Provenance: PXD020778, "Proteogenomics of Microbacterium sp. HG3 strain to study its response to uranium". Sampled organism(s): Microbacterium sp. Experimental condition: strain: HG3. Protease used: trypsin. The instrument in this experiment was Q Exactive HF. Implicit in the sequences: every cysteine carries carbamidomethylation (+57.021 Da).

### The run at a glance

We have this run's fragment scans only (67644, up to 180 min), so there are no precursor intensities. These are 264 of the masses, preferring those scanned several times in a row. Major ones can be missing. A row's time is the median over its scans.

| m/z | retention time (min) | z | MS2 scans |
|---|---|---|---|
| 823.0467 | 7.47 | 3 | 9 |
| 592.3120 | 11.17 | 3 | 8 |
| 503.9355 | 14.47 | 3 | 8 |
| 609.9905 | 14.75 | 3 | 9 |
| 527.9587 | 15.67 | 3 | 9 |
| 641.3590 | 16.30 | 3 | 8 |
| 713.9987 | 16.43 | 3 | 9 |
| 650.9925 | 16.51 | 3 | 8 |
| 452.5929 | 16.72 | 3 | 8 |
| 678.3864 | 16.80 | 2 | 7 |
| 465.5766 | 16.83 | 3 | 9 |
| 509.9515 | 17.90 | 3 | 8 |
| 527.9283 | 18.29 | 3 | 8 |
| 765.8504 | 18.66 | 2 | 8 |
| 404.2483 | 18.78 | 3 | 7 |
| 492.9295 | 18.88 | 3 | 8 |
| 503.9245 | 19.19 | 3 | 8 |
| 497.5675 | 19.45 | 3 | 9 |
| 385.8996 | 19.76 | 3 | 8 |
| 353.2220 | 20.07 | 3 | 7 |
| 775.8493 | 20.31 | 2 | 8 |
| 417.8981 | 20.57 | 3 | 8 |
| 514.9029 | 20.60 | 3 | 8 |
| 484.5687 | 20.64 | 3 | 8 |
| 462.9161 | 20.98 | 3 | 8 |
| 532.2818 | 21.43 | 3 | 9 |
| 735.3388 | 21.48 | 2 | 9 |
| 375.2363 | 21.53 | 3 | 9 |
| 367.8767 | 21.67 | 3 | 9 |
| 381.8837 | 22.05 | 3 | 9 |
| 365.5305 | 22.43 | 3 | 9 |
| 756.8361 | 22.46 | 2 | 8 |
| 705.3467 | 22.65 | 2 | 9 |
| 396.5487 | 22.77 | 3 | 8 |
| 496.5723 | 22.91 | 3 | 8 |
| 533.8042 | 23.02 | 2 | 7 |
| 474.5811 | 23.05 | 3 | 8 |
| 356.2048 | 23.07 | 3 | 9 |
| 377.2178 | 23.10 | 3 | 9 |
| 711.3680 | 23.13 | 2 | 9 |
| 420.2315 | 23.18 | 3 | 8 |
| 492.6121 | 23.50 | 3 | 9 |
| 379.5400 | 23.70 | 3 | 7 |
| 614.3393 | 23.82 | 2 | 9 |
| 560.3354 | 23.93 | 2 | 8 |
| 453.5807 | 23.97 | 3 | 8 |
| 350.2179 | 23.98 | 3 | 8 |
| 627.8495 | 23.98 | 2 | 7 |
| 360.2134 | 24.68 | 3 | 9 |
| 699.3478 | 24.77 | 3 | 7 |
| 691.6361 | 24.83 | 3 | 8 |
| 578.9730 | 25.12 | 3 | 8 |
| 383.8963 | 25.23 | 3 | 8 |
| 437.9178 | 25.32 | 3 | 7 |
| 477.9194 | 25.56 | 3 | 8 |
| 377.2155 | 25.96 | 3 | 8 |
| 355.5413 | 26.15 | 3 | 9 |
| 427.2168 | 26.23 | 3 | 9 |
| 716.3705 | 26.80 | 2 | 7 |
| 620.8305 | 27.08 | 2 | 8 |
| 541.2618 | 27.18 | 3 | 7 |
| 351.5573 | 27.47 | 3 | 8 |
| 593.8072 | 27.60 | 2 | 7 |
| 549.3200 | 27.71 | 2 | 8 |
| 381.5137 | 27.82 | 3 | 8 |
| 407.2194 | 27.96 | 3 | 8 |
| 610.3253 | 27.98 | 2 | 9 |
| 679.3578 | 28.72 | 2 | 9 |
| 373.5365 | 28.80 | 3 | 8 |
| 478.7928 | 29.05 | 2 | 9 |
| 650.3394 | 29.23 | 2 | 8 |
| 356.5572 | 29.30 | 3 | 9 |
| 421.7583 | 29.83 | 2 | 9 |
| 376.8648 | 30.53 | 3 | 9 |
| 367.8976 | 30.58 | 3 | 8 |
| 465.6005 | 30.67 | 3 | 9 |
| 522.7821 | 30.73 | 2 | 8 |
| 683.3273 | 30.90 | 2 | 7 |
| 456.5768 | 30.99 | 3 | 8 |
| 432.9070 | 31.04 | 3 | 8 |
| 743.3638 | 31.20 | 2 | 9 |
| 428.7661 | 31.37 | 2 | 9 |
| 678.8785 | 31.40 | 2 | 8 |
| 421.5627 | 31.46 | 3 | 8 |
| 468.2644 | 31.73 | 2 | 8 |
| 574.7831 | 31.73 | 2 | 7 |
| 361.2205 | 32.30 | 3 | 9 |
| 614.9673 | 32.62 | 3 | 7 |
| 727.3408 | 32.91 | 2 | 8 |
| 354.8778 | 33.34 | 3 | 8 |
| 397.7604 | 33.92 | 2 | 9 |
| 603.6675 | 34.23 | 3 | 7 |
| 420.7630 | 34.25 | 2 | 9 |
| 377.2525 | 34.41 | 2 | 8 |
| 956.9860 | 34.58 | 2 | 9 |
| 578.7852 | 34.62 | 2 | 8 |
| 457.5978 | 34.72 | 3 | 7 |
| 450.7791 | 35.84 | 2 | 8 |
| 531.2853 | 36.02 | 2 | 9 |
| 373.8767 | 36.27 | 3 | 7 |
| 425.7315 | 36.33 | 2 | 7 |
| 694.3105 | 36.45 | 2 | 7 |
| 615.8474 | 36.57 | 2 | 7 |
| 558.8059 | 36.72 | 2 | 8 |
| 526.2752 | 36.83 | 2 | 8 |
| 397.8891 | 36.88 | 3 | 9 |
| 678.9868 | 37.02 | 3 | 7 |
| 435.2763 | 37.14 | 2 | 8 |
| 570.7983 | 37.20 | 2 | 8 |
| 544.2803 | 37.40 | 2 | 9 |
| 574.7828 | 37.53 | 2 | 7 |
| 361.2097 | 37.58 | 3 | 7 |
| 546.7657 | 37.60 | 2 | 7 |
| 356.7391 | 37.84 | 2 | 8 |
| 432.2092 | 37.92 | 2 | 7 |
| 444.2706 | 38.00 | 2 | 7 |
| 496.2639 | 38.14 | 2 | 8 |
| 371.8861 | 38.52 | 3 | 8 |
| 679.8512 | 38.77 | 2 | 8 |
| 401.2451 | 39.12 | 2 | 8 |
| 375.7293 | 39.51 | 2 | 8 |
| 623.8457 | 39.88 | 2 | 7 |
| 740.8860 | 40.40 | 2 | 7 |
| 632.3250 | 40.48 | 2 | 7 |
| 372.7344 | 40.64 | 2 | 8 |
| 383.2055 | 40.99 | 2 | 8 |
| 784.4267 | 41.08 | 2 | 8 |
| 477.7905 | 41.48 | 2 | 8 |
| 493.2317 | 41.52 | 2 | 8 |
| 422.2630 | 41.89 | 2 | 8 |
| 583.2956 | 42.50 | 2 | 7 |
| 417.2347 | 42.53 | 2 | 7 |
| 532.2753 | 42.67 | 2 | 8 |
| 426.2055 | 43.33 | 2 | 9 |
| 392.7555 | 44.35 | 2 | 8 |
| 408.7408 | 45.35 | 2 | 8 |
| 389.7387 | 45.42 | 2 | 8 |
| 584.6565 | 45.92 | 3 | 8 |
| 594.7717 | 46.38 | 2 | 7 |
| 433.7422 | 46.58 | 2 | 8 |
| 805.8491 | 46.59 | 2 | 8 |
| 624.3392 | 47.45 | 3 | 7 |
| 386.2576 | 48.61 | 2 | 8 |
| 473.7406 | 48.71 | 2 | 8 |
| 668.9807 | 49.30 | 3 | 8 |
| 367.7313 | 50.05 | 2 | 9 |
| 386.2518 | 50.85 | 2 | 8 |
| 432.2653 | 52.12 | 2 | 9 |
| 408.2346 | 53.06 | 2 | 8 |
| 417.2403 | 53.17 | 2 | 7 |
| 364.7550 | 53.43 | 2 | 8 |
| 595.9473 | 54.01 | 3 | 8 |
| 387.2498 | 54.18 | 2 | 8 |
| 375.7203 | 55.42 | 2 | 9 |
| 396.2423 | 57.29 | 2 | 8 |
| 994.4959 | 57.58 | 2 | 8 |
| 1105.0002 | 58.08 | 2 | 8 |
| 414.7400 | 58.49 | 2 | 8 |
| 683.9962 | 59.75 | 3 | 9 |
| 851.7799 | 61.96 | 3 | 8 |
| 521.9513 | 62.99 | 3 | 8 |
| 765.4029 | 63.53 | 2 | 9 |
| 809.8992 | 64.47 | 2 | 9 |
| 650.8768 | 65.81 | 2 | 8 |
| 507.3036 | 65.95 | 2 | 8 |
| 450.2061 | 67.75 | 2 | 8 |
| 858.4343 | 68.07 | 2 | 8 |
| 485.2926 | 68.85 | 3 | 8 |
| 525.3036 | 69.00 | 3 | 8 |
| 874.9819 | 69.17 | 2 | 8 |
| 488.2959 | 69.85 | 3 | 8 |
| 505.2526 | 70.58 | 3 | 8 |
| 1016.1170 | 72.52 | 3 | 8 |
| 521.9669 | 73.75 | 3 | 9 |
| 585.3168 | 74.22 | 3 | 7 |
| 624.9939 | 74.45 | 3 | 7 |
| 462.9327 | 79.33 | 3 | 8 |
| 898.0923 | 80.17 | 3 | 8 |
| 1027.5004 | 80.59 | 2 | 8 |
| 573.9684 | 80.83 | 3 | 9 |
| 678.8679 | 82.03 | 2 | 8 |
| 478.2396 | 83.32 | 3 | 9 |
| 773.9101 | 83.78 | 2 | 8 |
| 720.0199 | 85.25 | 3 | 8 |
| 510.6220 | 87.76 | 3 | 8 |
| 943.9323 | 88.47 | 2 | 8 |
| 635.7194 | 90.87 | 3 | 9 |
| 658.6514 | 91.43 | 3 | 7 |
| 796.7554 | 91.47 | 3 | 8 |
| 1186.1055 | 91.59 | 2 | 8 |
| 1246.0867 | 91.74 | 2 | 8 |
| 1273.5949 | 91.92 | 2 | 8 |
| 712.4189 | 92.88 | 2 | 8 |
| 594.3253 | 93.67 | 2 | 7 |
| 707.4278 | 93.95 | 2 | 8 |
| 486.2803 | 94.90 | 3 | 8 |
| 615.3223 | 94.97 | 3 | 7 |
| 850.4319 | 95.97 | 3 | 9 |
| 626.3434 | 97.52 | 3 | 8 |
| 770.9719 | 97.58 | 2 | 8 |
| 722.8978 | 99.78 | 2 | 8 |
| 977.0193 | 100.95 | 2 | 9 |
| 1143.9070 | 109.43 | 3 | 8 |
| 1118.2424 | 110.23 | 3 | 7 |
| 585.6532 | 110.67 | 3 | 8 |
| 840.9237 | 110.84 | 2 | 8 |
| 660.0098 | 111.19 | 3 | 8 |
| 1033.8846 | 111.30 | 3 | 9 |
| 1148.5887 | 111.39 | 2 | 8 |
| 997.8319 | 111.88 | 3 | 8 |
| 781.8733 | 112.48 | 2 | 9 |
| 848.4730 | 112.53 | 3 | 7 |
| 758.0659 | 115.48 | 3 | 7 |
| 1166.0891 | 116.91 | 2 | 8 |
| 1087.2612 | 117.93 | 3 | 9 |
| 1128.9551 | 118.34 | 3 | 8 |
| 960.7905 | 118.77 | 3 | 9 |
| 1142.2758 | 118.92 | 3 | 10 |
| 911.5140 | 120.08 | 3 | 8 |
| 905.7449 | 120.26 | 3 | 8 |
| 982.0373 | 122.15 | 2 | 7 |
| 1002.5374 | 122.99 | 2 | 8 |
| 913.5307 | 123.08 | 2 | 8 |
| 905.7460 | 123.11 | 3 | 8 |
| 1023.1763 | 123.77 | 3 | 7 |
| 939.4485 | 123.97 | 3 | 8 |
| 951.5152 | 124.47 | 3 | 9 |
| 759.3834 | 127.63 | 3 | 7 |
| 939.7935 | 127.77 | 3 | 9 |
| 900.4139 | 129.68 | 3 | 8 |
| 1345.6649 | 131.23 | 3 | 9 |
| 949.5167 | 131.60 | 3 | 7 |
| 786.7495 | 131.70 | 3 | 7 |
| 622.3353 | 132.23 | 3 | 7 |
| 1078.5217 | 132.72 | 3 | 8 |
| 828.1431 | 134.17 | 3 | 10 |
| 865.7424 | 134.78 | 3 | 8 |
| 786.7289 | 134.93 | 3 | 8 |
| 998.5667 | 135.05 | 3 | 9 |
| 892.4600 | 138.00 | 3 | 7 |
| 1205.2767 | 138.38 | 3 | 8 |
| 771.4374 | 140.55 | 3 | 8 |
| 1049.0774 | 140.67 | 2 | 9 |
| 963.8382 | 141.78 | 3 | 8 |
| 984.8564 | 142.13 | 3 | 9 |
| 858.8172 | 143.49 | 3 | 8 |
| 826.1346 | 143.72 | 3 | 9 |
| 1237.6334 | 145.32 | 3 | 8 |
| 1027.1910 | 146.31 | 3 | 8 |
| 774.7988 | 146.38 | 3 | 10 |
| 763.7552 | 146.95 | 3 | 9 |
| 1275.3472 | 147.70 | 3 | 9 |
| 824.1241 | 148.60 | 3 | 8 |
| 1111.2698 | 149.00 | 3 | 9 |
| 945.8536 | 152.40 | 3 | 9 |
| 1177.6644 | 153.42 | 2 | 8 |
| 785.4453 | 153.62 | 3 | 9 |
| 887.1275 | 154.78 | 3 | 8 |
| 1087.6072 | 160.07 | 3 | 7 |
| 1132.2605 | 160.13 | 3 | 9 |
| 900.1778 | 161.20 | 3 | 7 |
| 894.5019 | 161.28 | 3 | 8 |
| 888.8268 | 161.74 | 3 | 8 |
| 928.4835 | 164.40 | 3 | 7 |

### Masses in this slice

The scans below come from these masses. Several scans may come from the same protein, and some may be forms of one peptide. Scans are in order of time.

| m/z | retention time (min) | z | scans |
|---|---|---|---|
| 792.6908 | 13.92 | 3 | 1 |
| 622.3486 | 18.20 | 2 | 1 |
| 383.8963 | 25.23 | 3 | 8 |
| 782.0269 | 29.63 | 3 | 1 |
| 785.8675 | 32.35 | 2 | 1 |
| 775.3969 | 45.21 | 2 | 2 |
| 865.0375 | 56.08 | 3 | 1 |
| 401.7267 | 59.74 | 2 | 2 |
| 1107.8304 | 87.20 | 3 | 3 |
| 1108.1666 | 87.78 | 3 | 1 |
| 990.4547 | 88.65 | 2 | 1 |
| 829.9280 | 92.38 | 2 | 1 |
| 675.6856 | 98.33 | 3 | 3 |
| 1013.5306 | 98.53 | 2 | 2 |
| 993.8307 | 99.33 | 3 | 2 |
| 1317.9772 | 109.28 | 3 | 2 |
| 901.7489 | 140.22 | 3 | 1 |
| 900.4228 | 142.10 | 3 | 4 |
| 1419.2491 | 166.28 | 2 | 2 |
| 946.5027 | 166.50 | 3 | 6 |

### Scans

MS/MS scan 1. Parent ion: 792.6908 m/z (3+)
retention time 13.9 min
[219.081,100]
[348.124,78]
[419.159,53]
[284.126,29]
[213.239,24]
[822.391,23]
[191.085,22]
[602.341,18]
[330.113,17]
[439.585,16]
First choice: M[+15.9949]AEAM[+15.9949]PAPENTPSTAGADAERAR
Confidence in the match: 0.60
Peak annotations: b_2 = 219.08, b_3 = 348.12, b_4 = 419.16, b_3-CH4SO = 284.13, a_2 = 191.09, y_5 = 602.34, b_3-H2O = 330.11

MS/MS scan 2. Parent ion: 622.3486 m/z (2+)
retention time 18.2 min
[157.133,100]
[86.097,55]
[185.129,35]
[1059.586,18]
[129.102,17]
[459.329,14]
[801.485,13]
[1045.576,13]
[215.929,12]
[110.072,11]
First choice: ALEENVELKAK
Confidence in the match: 0.90
Protein: DivIVA domain-containing protein (NMQ05_07210, A0ACD4B9V8, Microbacterium maritypicum)
Peak annotations: a_2 = 157.13, L/I immonium = 86.10, b_2 = 185.13, y_9 = 1059.59, y_1-H2O = 129.10, y_4 = 459.33, y_7 = 801.49

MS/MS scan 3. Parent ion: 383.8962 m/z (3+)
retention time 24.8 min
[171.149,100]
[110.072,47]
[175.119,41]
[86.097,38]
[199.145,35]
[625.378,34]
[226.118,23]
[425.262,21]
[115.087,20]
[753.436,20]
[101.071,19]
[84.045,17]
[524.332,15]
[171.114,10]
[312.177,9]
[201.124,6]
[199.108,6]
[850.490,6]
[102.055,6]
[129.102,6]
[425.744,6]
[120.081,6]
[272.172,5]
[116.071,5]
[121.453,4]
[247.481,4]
First choice: VVTPQTVLHR
Confidence in the match: 0.99
Peak annotations: a_2 = 171.15, H immonium = 110.07, y_1 = 175.12, L/I immonium = 86.10, b_2 = 199.15, y_5 = 625.38, internal PQ = 226.12, y_3 = 425.26, y_6 = 753.44, Q immonium = 101.07, Q-NH3 immonium = 84.05, y_4 = 524.33, internal TP-CO = 171.11, y_2 = 312.18, internal VT = 201.12, internal TP = 199.11, y_7 = 850.49, y_7++ = 425.74

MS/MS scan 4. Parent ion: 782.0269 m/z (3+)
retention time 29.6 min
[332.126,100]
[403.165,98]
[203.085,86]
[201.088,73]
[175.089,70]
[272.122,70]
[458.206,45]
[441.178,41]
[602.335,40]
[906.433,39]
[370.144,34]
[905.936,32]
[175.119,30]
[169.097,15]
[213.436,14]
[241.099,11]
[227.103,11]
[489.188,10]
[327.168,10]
First choice: MAEAMPAPENTPSTAGADAERAR
Confidence in the match: 0.90
Peak annotations: b_3 = 332.13, b_4 = 403.17, b_2 = 203.09, internal AE = 201.09, a_2 = 175.09, internal AEA = 272.12, y_5 = 602.34, y_18++ iso1 = 906.43, y_18++ = 905.94, y_1 = 175.12, internal PA = 169.10, internal PE = 227.10

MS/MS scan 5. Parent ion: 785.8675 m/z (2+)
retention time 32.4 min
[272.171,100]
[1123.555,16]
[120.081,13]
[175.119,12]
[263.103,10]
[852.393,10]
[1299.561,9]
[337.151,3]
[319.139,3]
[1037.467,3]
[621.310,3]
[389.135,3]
First choice: FDGQPLYEHPDPR
Confidence in the match: 0.90
Protein: 1,4-alpha-glucan branching enzyme GlgB (glgB, A0A4Y4B6P6, Microbacterium maritypicum)
Peak annotations: y_2 = 272.17, y_9 = 1123.56, F immonium = 120.08, y_1 = 175.12, b_2 = 263.10, b_11 = 1299.56, y_5 = 621.31

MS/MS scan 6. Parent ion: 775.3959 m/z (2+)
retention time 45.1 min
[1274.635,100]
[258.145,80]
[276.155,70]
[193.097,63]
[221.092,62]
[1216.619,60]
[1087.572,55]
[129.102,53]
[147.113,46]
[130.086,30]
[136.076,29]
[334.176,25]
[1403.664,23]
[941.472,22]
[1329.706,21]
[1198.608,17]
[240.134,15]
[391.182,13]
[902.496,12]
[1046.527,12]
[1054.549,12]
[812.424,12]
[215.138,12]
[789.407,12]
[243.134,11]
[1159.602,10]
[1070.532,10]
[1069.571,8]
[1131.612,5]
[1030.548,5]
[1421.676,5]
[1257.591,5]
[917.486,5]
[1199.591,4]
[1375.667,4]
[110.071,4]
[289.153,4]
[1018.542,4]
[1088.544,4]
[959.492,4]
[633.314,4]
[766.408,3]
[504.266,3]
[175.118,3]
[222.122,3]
First choice: GYIEGQLRELDEK
Confidence in the match: 0.99
Protein: DivIVA domain-containing protein (NMQ05_07210, A0ACD4B9V8, Microbacterium maritypicum)
Peak annotations: b_11 = 1274.64, y_2-H2O = 258.15, y_2 = 276.16, a_2 = 193.10, b_2 = 221.09, y_10 = 1216.62, y_9 = 1087.57, y_1-H2O = 129.10, y_1 = 147.11, y_1-NH3 = 130.09, Y immonium = 136.08, b_3 = 334.18, b_12 = 1403.66, y_11 = 1329.71, y_10-H2O = 1198.61, y_3 = 391.18, y_7 = 902.50, b_9 = 1046.53, internal IE-CO = 215.14, y_6 = 789.41, internal IE = 243.13, b_10 = 1159.60, y_9-NH3 = 1070.53, y_9-H2O = 1069.57, a_10 = 1131.61, y_8 = 1030.55, b_8 = 917.49, y_10-NH3 = 1199.59, y_5 = 633.31, y_4 = 504.27

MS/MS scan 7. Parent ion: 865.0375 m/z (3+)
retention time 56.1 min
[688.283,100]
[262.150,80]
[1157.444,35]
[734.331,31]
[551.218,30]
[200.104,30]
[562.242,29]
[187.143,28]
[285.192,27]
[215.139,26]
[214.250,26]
First choice: AAGIDFFDHADIYGGSMHHCESR
Confidence in the match: 0.60
Peak annotations: y_5 = 688.28, y_2 = 262.15, y_10 = 1157.44, y_4 = 551.22, b_3 = 200.10

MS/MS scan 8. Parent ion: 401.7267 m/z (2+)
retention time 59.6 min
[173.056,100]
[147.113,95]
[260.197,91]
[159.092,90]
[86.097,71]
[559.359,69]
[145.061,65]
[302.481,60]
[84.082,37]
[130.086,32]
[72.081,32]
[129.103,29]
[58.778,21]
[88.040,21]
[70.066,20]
First choice: DGAWILK
Confidence in the match: 0.99
Protein: 1,4-alpha-glucan branching enzyme GlgB (glgB, A0A4Y4B6P6, Microbacterium maritypicum)
Peak annotations: b_2 = 173.06, y_1 = 147.11, y_2 = 260.20, W immonium = 159.09, L/I immonium = 86.10, y_4 = 559.36, a_2 = 145.06, K-NH3 immonium = 84.08, y_1-NH3 = 130.09, y_1-H2O = 129.10, a_1 = 88.04

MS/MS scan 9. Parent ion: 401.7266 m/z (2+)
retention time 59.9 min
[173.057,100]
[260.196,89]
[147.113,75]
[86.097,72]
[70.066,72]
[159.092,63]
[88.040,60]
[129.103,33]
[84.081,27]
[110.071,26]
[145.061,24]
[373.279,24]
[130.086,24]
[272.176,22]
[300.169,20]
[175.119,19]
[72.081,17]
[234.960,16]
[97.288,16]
The same precursor as scan 8 and at about the same time. Recurring here: that scan's b_2, y_1 and y_2.
First choice: DGAWILK
Confidence in the match: 0.95
Protein: 1,4-alpha-glucan branching enzyme GlgB (glgB, A0A4Y4B6P6, Microbacterium maritypicum)
Peak annotations: b_2 = 173.06, y_2 = 260.20, y_1 = 147.11, L/I immonium = 86.10, W immonium = 159.09, a_1 = 88.04, y_1-H2O = 129.10, K-NH3 immonium = 84.08, a_2 = 145.06, y_3 = 373.28, y_1-NH3 = 130.09, internal WI-CO = 272.18, internal WI = 300.17

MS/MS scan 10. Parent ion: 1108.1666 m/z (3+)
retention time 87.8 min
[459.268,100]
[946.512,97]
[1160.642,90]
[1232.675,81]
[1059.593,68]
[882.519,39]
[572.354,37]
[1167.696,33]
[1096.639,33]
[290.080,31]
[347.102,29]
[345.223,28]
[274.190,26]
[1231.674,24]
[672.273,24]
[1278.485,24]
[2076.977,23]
First choice: GCECVGYQAHDPQGNEDTAATLNM[+15.9949]LINAVR at M+2
Confidence in the match: 0.85
Peak annotations: y_4 = 459.27, y_8 = 946.51, y_10 = 1160.64, y_11 iso1 = 1232.68, y_9 = 1059.59, y_8-CH4SO = 882.52, y_5 = 572.35, y_10-CH4SO = 1096.64, internal CE = 290.08, b_3 = 347.10, y_3 = 345.22, y_2 = 274.19, y_11 = 1231.67

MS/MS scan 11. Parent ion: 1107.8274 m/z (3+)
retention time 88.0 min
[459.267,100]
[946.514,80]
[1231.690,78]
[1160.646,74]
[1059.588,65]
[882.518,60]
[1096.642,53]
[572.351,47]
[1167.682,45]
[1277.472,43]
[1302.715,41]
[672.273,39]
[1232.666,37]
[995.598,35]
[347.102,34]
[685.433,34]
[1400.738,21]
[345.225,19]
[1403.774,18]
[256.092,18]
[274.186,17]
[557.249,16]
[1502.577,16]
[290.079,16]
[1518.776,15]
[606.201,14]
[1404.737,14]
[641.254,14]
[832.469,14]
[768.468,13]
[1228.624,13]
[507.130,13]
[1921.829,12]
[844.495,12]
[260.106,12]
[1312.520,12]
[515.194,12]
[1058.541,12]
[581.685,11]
First choice: GCECVGYQAHDPQGNEDTAATLNM[+15.9949]LINAVR at M+1
Confidence in the match: 0.60
Could also be: GCECVGYQAHDPQGN[+0.9840]EDTAATLNM[+15.9949]LINAVR - 0.35
A deamidated peptide is hard to tell from a heavier isotope of the unmodified one.
Peak annotations (best match): y_4 = 459.27, y_8 = 946.51, y_11 = 1231.69, y_10 = 1160.65, y_9 = 1059.59, y_8-CH4SO = 882.52, y_10-CH4SO = 1096.64, y_5 = 572.35, y_11-CH4SO = 1167.68, b_11 = 1277.47, y_12 = 1302.72, y_9-CH4SO = 995.60, b_3 = 347.10, y_6 = 685.43, y_3 = 345.23, y_13 = 1403.77, y_2 = 274.19, b_13 = 1502.58, internal CE = 290.08, y_14 = 1518.78, b_5 = 606.20, internal PQGNED = 641.25, y_7 = 832.47, y_7-CH4SO = 768.47, b_4 = 507.13, internal CV = 260.11

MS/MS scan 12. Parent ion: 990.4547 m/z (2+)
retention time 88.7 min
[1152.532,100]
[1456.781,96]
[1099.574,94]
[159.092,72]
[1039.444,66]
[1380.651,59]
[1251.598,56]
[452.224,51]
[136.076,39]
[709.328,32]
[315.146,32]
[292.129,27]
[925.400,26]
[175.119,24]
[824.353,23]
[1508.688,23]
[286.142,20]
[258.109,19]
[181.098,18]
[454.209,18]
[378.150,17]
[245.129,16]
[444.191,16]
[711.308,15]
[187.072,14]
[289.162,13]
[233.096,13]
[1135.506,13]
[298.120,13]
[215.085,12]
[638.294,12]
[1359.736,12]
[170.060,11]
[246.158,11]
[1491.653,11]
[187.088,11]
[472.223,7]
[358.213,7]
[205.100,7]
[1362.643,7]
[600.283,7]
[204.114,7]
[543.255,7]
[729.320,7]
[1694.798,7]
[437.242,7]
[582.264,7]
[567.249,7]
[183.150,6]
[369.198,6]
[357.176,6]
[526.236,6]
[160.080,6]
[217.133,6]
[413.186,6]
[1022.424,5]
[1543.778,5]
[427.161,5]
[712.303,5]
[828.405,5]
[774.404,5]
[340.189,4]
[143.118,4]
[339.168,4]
First choice: EGVWQEVLNTDAADYGGR
Confidence in the match: 0.99
Protein: 1,4-alpha-glucan branching enzyme GlgB (glgB, A0A4Y4B6P6, Microbacterium maritypicum)
Peak annotations: y_11 = 1152.53, W immonium = 159.09, y_10 = 1039.44, y_13 = 1380.65, y_12 = 1251.60, y_4 = 452.22, Y immonium = 136.08, y_7 = 709.33, internal WQ = 315.15, y_9 = 925.40, y_1 = 175.12, y_8 = 824.35, y_14 = 1508.69, b_3 = 286.14, internal QE = 258.11, b_4-H2O = 454.21, internal WQE = 444.19, b_6-H2O = 711.31, b_2 = 187.07, y_3 = 289.16, y_11-NH3 = 1135.51, y_6 = 638.29, y_14-NH3 = 1491.65, b_4 = 472.22, y_13-H2O = 1362.64, b_5 = 600.28, internal VWQE = 543.26, b_6 = 729.32, y_15 = 1694.80, b_5-H2O = 582.26, y_5 = 567.25, internal QEV = 357.18, y_10-NH3 = 1022.42, b_6-NH3 = 712.30, b_7 = 828.41, internal QEV-H2O = 339.17

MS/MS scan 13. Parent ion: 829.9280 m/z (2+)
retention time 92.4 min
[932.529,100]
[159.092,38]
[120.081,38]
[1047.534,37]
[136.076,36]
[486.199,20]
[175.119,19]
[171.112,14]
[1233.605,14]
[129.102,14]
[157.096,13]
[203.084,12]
First choice: LGAPSWDPTVIAFER
Confidence in the match: 0.90
Protein: 1,4-alpha-glucan branching enzyme GlgB (glgB, A0A4Y4B6P6, Microbacterium maritypicum)
Peak annotations: y_8 = 932.53, W immonium = 159.09, F immonium = 120.08, y_9 = 1047.53, internal PSWD = 486.20, y_1 = 175.12, b_2 = 171.11, y_10 = 1233.61

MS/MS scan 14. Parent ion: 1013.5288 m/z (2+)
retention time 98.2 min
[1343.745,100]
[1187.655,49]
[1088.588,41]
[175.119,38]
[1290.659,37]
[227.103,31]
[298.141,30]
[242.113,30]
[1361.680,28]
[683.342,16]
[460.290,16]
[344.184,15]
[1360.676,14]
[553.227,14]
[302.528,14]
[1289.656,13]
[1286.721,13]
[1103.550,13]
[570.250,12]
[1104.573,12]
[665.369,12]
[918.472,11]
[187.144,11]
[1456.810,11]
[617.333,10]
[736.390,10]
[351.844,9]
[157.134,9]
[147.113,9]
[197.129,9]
First choice: TLELAHAWTQDAIDALTR at M+1
Confidence in the match: 0.90
Peak annotations: y_1 = 175.12, y_11 iso1 = 1290.66, y_12 iso1 = 1361.68, y_4 = 460.29, b_3 = 344.18, y_12 = 1360.68, y_11 = 1289.66, y_10 = 1103.55, b_6 = 665.37, a_2 = 187.14, b_7 = 736.39, b_2-H2O = 197.13

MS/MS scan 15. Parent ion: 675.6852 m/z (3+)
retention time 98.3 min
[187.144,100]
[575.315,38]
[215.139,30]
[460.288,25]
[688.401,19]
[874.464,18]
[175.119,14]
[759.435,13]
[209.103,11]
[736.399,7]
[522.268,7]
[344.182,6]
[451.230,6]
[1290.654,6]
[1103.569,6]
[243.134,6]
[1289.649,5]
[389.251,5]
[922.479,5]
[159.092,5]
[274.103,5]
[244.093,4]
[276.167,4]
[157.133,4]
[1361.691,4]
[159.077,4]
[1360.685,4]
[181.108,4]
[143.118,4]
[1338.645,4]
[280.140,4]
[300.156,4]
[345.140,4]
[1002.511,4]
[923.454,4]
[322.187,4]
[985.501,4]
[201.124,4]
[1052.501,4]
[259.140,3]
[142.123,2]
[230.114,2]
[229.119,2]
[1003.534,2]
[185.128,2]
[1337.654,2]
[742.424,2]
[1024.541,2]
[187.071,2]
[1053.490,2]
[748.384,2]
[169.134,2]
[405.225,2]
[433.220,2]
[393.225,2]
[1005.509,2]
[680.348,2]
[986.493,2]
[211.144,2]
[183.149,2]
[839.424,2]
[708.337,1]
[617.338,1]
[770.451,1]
First choice: TLELAHAWTQDAIDALTR
Confidence in the match: 0.99
Peak annotations: a_2 = 187.14, y_5 = 575.32, b_2 = 215.14, y_4 = 460.29, y_6 = 688.40, y_8 = 874.46, y_1 = 175.12, y_7 = 759.44, internal AH = 209.10, b_7 = 736.40, b_3 = 344.18, internal ELAH = 451.23, y_11 iso1 = 1290.65, y_10 = 1103.57, internal LE = 243.13, y_11 = 1289.65, y_3 = 389.25, b_8 = 922.48, W immonium = 159.09, internal QD = 244.09, y_2 = 276.17, internal LA-CO = 157.13, y_12 iso1 = 1361.69, internal DA-CO = 159.08, y_12 = 1360.69, internal AH-CO = 181.11, internal AHA = 280.14, internal DAI = 300.16, internal TQD = 345.14, internal LAH = 322.19, y_9-NH3 = 985.50, internal ID-CO = 201.12, y_2-NH3 = 259.14, internal TQ = 230.11, internal ID = 229.12, internal LA = 185.13, b_12 = 1337.65, internal DA = 187.07, internal LAHA = 393.23, b_9-H2O = 1005.51

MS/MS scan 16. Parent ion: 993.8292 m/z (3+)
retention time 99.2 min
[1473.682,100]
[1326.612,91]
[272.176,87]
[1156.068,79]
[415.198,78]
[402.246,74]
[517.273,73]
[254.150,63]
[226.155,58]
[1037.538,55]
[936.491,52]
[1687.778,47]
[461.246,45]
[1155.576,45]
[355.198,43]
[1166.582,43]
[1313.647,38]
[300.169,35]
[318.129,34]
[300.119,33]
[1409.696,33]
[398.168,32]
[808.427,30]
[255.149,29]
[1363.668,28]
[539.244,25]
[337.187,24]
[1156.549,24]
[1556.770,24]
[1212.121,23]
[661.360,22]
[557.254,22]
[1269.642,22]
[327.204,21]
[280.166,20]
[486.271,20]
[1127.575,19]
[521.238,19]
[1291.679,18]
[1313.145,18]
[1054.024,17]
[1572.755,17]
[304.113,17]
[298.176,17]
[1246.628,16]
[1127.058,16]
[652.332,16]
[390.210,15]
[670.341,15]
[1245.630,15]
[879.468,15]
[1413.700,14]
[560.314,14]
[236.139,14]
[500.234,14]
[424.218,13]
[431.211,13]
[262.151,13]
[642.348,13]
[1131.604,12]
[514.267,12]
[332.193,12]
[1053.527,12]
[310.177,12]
First choice: GPVTSDLGFEEAGVTLDRGFVTVDDNLR
Confidence in the match: 0.90
Peak annotations: y_21++ iso1 = 1156.07, y_3 = 402.25, y_4 = 517.27, b_3 = 254.15, a_3 = 226.16, y_21++ = 1155.58, b_4 = 355.20, y_24++ iso1 = 1313.65, y_25++ = 1363.67, b_6-H2O = 539.24, b_4-H2O = 337.19, y_22++ = 1212.12, b_6 = 557.25, a_4 = 327.20, internal PVT-H2O = 280.17, internal TLDR = 486.27, y_11 = 1291.68, y_24++ = 1313.15, y_19++ iso1 = 1054.02, internal TSD = 304.11, internal PVT = 298.18, y_20++ = 1127.06, b_7-H2O = 652.33, b_7 = 670.34, b_3-H2O = 236.14, internal PVTSD = 500.23, b_5-H2O = 424.22, a_7 = 642.35, y_19++ = 1053.53
Likely interfering peptide: STEIFYDADADLSLIQGK, charge 2, m/z 993.49; its peaks: b_3 = 318.13, y_3 = 332.19, b_4 = 431.21, y_12 = 1245.63

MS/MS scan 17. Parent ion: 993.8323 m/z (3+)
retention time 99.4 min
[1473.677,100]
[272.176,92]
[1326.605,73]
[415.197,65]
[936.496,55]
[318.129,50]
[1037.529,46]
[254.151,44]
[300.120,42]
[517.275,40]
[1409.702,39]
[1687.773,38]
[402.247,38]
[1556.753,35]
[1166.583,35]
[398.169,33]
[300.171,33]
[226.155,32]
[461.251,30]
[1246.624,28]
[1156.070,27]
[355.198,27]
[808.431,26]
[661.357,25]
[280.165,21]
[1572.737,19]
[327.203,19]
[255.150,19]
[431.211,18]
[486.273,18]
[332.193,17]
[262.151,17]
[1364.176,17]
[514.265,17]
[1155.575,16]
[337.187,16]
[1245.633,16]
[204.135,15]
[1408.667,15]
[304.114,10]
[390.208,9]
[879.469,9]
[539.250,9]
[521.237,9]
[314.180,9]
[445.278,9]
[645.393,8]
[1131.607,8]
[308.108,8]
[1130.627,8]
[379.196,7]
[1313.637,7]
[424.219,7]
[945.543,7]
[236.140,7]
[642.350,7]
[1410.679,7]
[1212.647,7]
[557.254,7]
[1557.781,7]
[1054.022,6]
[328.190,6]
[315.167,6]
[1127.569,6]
The same precursor as scan 16 and at about the same time. The peaks in common include scan 16's b_3, b_4, b_6, y_3, y_4 and y_21++.
First choice: GPVTSDLGFEEAGVTLDRGFVTVDDNLR
Confidence in the match: 0.60
Peak annotations: b_3 = 254.15, y_4 = 517.28, y_3 = 402.25, a_3 = 226.16, y_21++ iso1 = 1156.07, b_4 = 355.20, a_4 = 327.20, y_21++ = 1155.58, b_4-H2O = 337.19, b_6-H2O = 539.25, b_5-H2O = 424.22, b_3-H2O = 236.14, b_6 = 557.25
Likely interfering peptide: STEIFYDADADLSLIQGK, charge 2, m/z 993.49; its peaks: y_2 = 204.14, b_3 = 318.13, y_3 = 332.19, b_4 = 431.21, y_4 = 445.28, y_6 = 645.39, y_12 = 1245.63

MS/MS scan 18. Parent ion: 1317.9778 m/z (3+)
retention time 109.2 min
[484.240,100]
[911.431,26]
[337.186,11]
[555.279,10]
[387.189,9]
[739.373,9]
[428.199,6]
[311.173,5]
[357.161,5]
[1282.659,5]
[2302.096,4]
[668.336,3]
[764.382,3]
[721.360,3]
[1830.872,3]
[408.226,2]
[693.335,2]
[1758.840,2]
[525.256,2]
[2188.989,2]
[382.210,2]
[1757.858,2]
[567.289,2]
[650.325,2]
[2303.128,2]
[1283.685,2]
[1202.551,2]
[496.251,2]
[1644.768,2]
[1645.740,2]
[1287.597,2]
First choice: APAAAGQTAPEFGLPFTAEQYHQAITDAAIPCVAPPAAE at M+2
Confidence in the match: 0.85
Peak annotations: y_5 = 484.24, y_9 = 911.43, internal APPA = 337.19, y_6 = 555.28, y_4 = 387.19, b_9 = 739.37, internal PCVA = 428.20, b_4 = 311.17, internal PCV = 357.16, b_14 = 1282.66, b_8 = 668.34, b_9-H2O = 721.36, b_5 = 382.21, b_7 = 567.29, b_8-H2O = 650.33, internal PAAAGQ = 496.25

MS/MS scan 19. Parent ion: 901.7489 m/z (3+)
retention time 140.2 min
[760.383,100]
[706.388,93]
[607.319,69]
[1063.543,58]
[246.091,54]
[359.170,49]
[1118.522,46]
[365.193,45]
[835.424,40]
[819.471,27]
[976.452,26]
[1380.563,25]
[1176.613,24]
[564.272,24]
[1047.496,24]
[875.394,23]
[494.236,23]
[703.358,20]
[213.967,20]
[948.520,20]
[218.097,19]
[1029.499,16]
First choice: FKDGFDPDEVDDFLDEIVIEW[+3.9949]R
Confidence in the match: 0.40
Protein: DivIVA domain-containing protein (NMQ05_07210, A0ACD4B9V8, Microbacterium maritypicum), if the peptide is right
Peak annotations: y_5 = 706.39, y_4 = 607.32, y_8 = 1063.54, y_2 = 365.19, y_6 = 819.47, b_12 = 1380.56, y_3 = 494.24, y_7 = 948.52

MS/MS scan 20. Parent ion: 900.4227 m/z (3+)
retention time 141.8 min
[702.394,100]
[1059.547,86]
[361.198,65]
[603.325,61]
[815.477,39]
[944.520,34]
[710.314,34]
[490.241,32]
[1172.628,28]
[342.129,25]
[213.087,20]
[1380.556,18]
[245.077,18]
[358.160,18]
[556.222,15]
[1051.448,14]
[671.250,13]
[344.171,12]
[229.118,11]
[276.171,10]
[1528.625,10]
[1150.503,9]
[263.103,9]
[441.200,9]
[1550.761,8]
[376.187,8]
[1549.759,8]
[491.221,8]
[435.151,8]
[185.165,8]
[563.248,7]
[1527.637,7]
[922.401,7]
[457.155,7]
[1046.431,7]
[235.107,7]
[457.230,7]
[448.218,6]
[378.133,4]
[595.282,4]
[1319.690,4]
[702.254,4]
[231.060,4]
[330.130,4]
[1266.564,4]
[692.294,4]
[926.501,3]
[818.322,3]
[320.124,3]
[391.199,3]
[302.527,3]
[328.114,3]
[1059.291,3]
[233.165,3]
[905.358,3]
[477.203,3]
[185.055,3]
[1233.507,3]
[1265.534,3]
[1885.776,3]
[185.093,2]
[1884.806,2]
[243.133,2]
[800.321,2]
First choice: FKDGFDPDEVDDFLDEIVIEWR
Confidence in the match: 0.99
Protein: DivIVA domain-containing protein (NMQ05_07210, A0ACD4B9V8, Microbacterium maritypicum)
Peak annotations: y_5 = 702.39, y_8 = 1059.55, y_2 = 361.20, y_4 = 603.33, y_6 = 815.48, y_7 = 944.52, b_6 = 710.31, y_3 = 490.24, y_9 = 1172.63, internal PDE = 342.13, internal DP = 213.09, b_12 = 1380.56, internal DE = 245.08, internal LDE = 358.16, internal PDEVD = 556.22, b_9 = 1051.45, internal PDEVDD = 671.25, y_2-NH3 = 344.17, internal EV = 229.12, b_2 = 276.17, b_10 = 1150.50, internal FD = 263.10, internal PDEV = 441.20, y_12 iso1 = 1550.76, internal DFL = 376.19, y_12 = 1549.76, internal DGFD = 435.15, b_13 = 1527.64, b_8 = 922.40, internal DPDE = 457.16, internal FD-CO = 235.11, internal DEIV = 457.23, b_4 = 448.22, b_5 = 595.28, y_10 = 1319.69, internal DD = 231.06, internal VDD = 330.13, y_7-H2O = 926.50, internal DGF = 320.12, b_3 = 391.20, internal DPD = 328.11, b_8-NH3 = 905.36, b_11 = 1265.53, internal DP-CO = 185.09, internal EI = 243.13

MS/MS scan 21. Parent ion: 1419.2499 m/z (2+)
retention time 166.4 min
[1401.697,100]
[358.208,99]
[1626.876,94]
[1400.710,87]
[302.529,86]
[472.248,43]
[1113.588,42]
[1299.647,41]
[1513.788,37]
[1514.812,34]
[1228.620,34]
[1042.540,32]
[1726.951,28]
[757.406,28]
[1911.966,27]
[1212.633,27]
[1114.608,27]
First choice: ANTGIQDLLDAVLLTADAGLDLTANPNK
Confidence in the match: 0.90
Peak annotations: y_3 = 358.21, y_16 = 1626.88, y_14 = 1400.71, y_4 = 472.25, y_11 = 1113.59, y_13 = 1299.65, y_15 = 1513.79, y_12 = 1228.62, y_10 = 1042.54, y_7 = 757.41, y_19 = 1911.97

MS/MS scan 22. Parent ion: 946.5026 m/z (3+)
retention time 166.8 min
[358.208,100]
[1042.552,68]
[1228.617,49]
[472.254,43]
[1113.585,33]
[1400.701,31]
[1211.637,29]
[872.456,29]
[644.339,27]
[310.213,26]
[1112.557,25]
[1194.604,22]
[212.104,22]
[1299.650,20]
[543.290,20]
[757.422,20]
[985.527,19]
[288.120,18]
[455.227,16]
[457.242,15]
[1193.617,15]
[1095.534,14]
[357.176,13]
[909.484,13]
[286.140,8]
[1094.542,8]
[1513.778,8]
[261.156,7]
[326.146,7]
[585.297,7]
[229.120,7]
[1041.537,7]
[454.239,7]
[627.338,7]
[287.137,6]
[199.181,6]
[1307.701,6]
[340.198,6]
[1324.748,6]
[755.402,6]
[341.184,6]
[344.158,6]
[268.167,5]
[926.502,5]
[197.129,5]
Same neutral mass as scan 21, at another charge and at about the same time. Shared peaks include scan 21's y_4, y_7, y_10, y_11, y_12, y_13, y_14 and y_15.
First choice: ANTGIQDLLDAVLLTADAGLDLTANPNK
Confidence in the match: 0.99
Peak annotations: y_3 = 358.21, y_10 = 1042.55, y_12 = 1228.62, y_4 = 472.25, y_11 = 1113.59, y_14 = 1400.70, b_12 = 1211.64, y_8 = 872.46, y_6 = 644.34, b_11 = 1112.56, b_12-NH3 = 1194.60, internal NP = 212.10, y_13 = 1299.65, y_5 = 543.29, y_7 = 757.42, y_9 = 985.53, internal TAD = 288.12, y_4-NH3 = 455.23, b_5 = 457.24, b_12-H2O = 1193.62, b_11-NH3 = 1095.53, internal IQD = 357.18, b_9-NH3 = 909.48, internal DAV = 286.14, b_11-H2O = 1094.54, y_15 = 1513.78, y_2 = 261.16, b_4-H2O = 326.15, b_6 = 585.30, internal DL = 229.12, b_10 = 1041.54, y_4-H2O = 454.24, b_3 = 287.14, b_13-NH3 = 1307.70, y_3-H2O = 340.20, y_3-NH3 = 341.18, b_4 = 344.16, b_9 = 926.50

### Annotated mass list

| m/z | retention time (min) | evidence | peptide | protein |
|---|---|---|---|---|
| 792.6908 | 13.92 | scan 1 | M[+15.9949]AEAM[+15.9949]PAPENTPSTAGADAERAR (uncertain) | - |
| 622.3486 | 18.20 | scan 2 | ALEENVELKAK | DivIVA domain-containing protein (A0ACD4B9V8) |
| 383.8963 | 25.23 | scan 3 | VVTPQTVLHR | - |
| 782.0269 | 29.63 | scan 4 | MAEAMPAPENTPSTAGADAERAR | - |
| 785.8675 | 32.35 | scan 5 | FDGQPLYEHPDPR | glgB |
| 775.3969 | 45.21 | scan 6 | GYIEGQLRELDEK | DivIVA domain-containing protein (A0ACD4B9V8) |
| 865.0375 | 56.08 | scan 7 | AAGIDFFDHADIYGGSMHHCESR (uncertain) | - |
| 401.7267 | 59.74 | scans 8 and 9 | DGAWILK | glgB |
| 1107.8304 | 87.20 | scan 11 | GCECVGYQAHDPQGNEDTAATLNM[+15.9949]LINAVR at M+1 (uncertain) | - |
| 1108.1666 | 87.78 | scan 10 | GCECVGYQAHDPQGNEDTAATLNM[+15.9949]LINAVR at M+2 | - |
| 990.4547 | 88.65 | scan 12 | EGVWQEVLNTDAADYGGR | glgB |
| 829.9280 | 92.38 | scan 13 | LGAPSWDPTVIAFER | glgB |
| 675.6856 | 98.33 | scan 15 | TLELAHAWTQDAIDALTR | - |
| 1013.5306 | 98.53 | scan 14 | TLELAHAWTQDAIDALTR at M+1 | - |
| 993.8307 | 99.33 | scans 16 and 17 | GPVTSDLGFEEAGVTLDRGFVTVDDNLR | - |
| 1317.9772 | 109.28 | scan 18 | APAAAGQTAPEFGLPFTAEQYHQAITDAAIPCVAPPAAE at M+2 | - |
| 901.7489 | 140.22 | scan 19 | FKDGFDPDEVDDFLDEIVIEW[+3.9949]R (only a guess) | DivIVA domain-containing protein (A0ACD4B9V8), if the peptide is right |
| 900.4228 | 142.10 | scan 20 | FKDGFDPDEVDDFLDEIVIEWR | DivIVA domain-containing protein (A0ACD4B9V8) |
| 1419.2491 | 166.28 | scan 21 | ANTGIQDLLDAVLLTADAGLDLTANPNK | - |
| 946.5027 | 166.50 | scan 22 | ANTGIQDLLDAVLLTADAGLDLTANPNK | - |

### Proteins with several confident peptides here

- Scans 2, 6 and 20: 3 peptides of DivIVA domain-containing protein (NMQ05_07210, A0ACD4B9V8, Microbacterium maritypicum). These scans cover residues 18-39, 41-51 and 172-184 of its 198 residues. Scan 19 may belong here too.
- Scans 5, 8, 9, 12 and 13: 4 peptides of 1,4-alpha-glucan branching enzyme GlgB (glgB, A0A4Y4B6P6, Microbacterium maritypicum). These scans cover residues 200-206, 352-364, 628-642 and 671-688 of its 734 residues.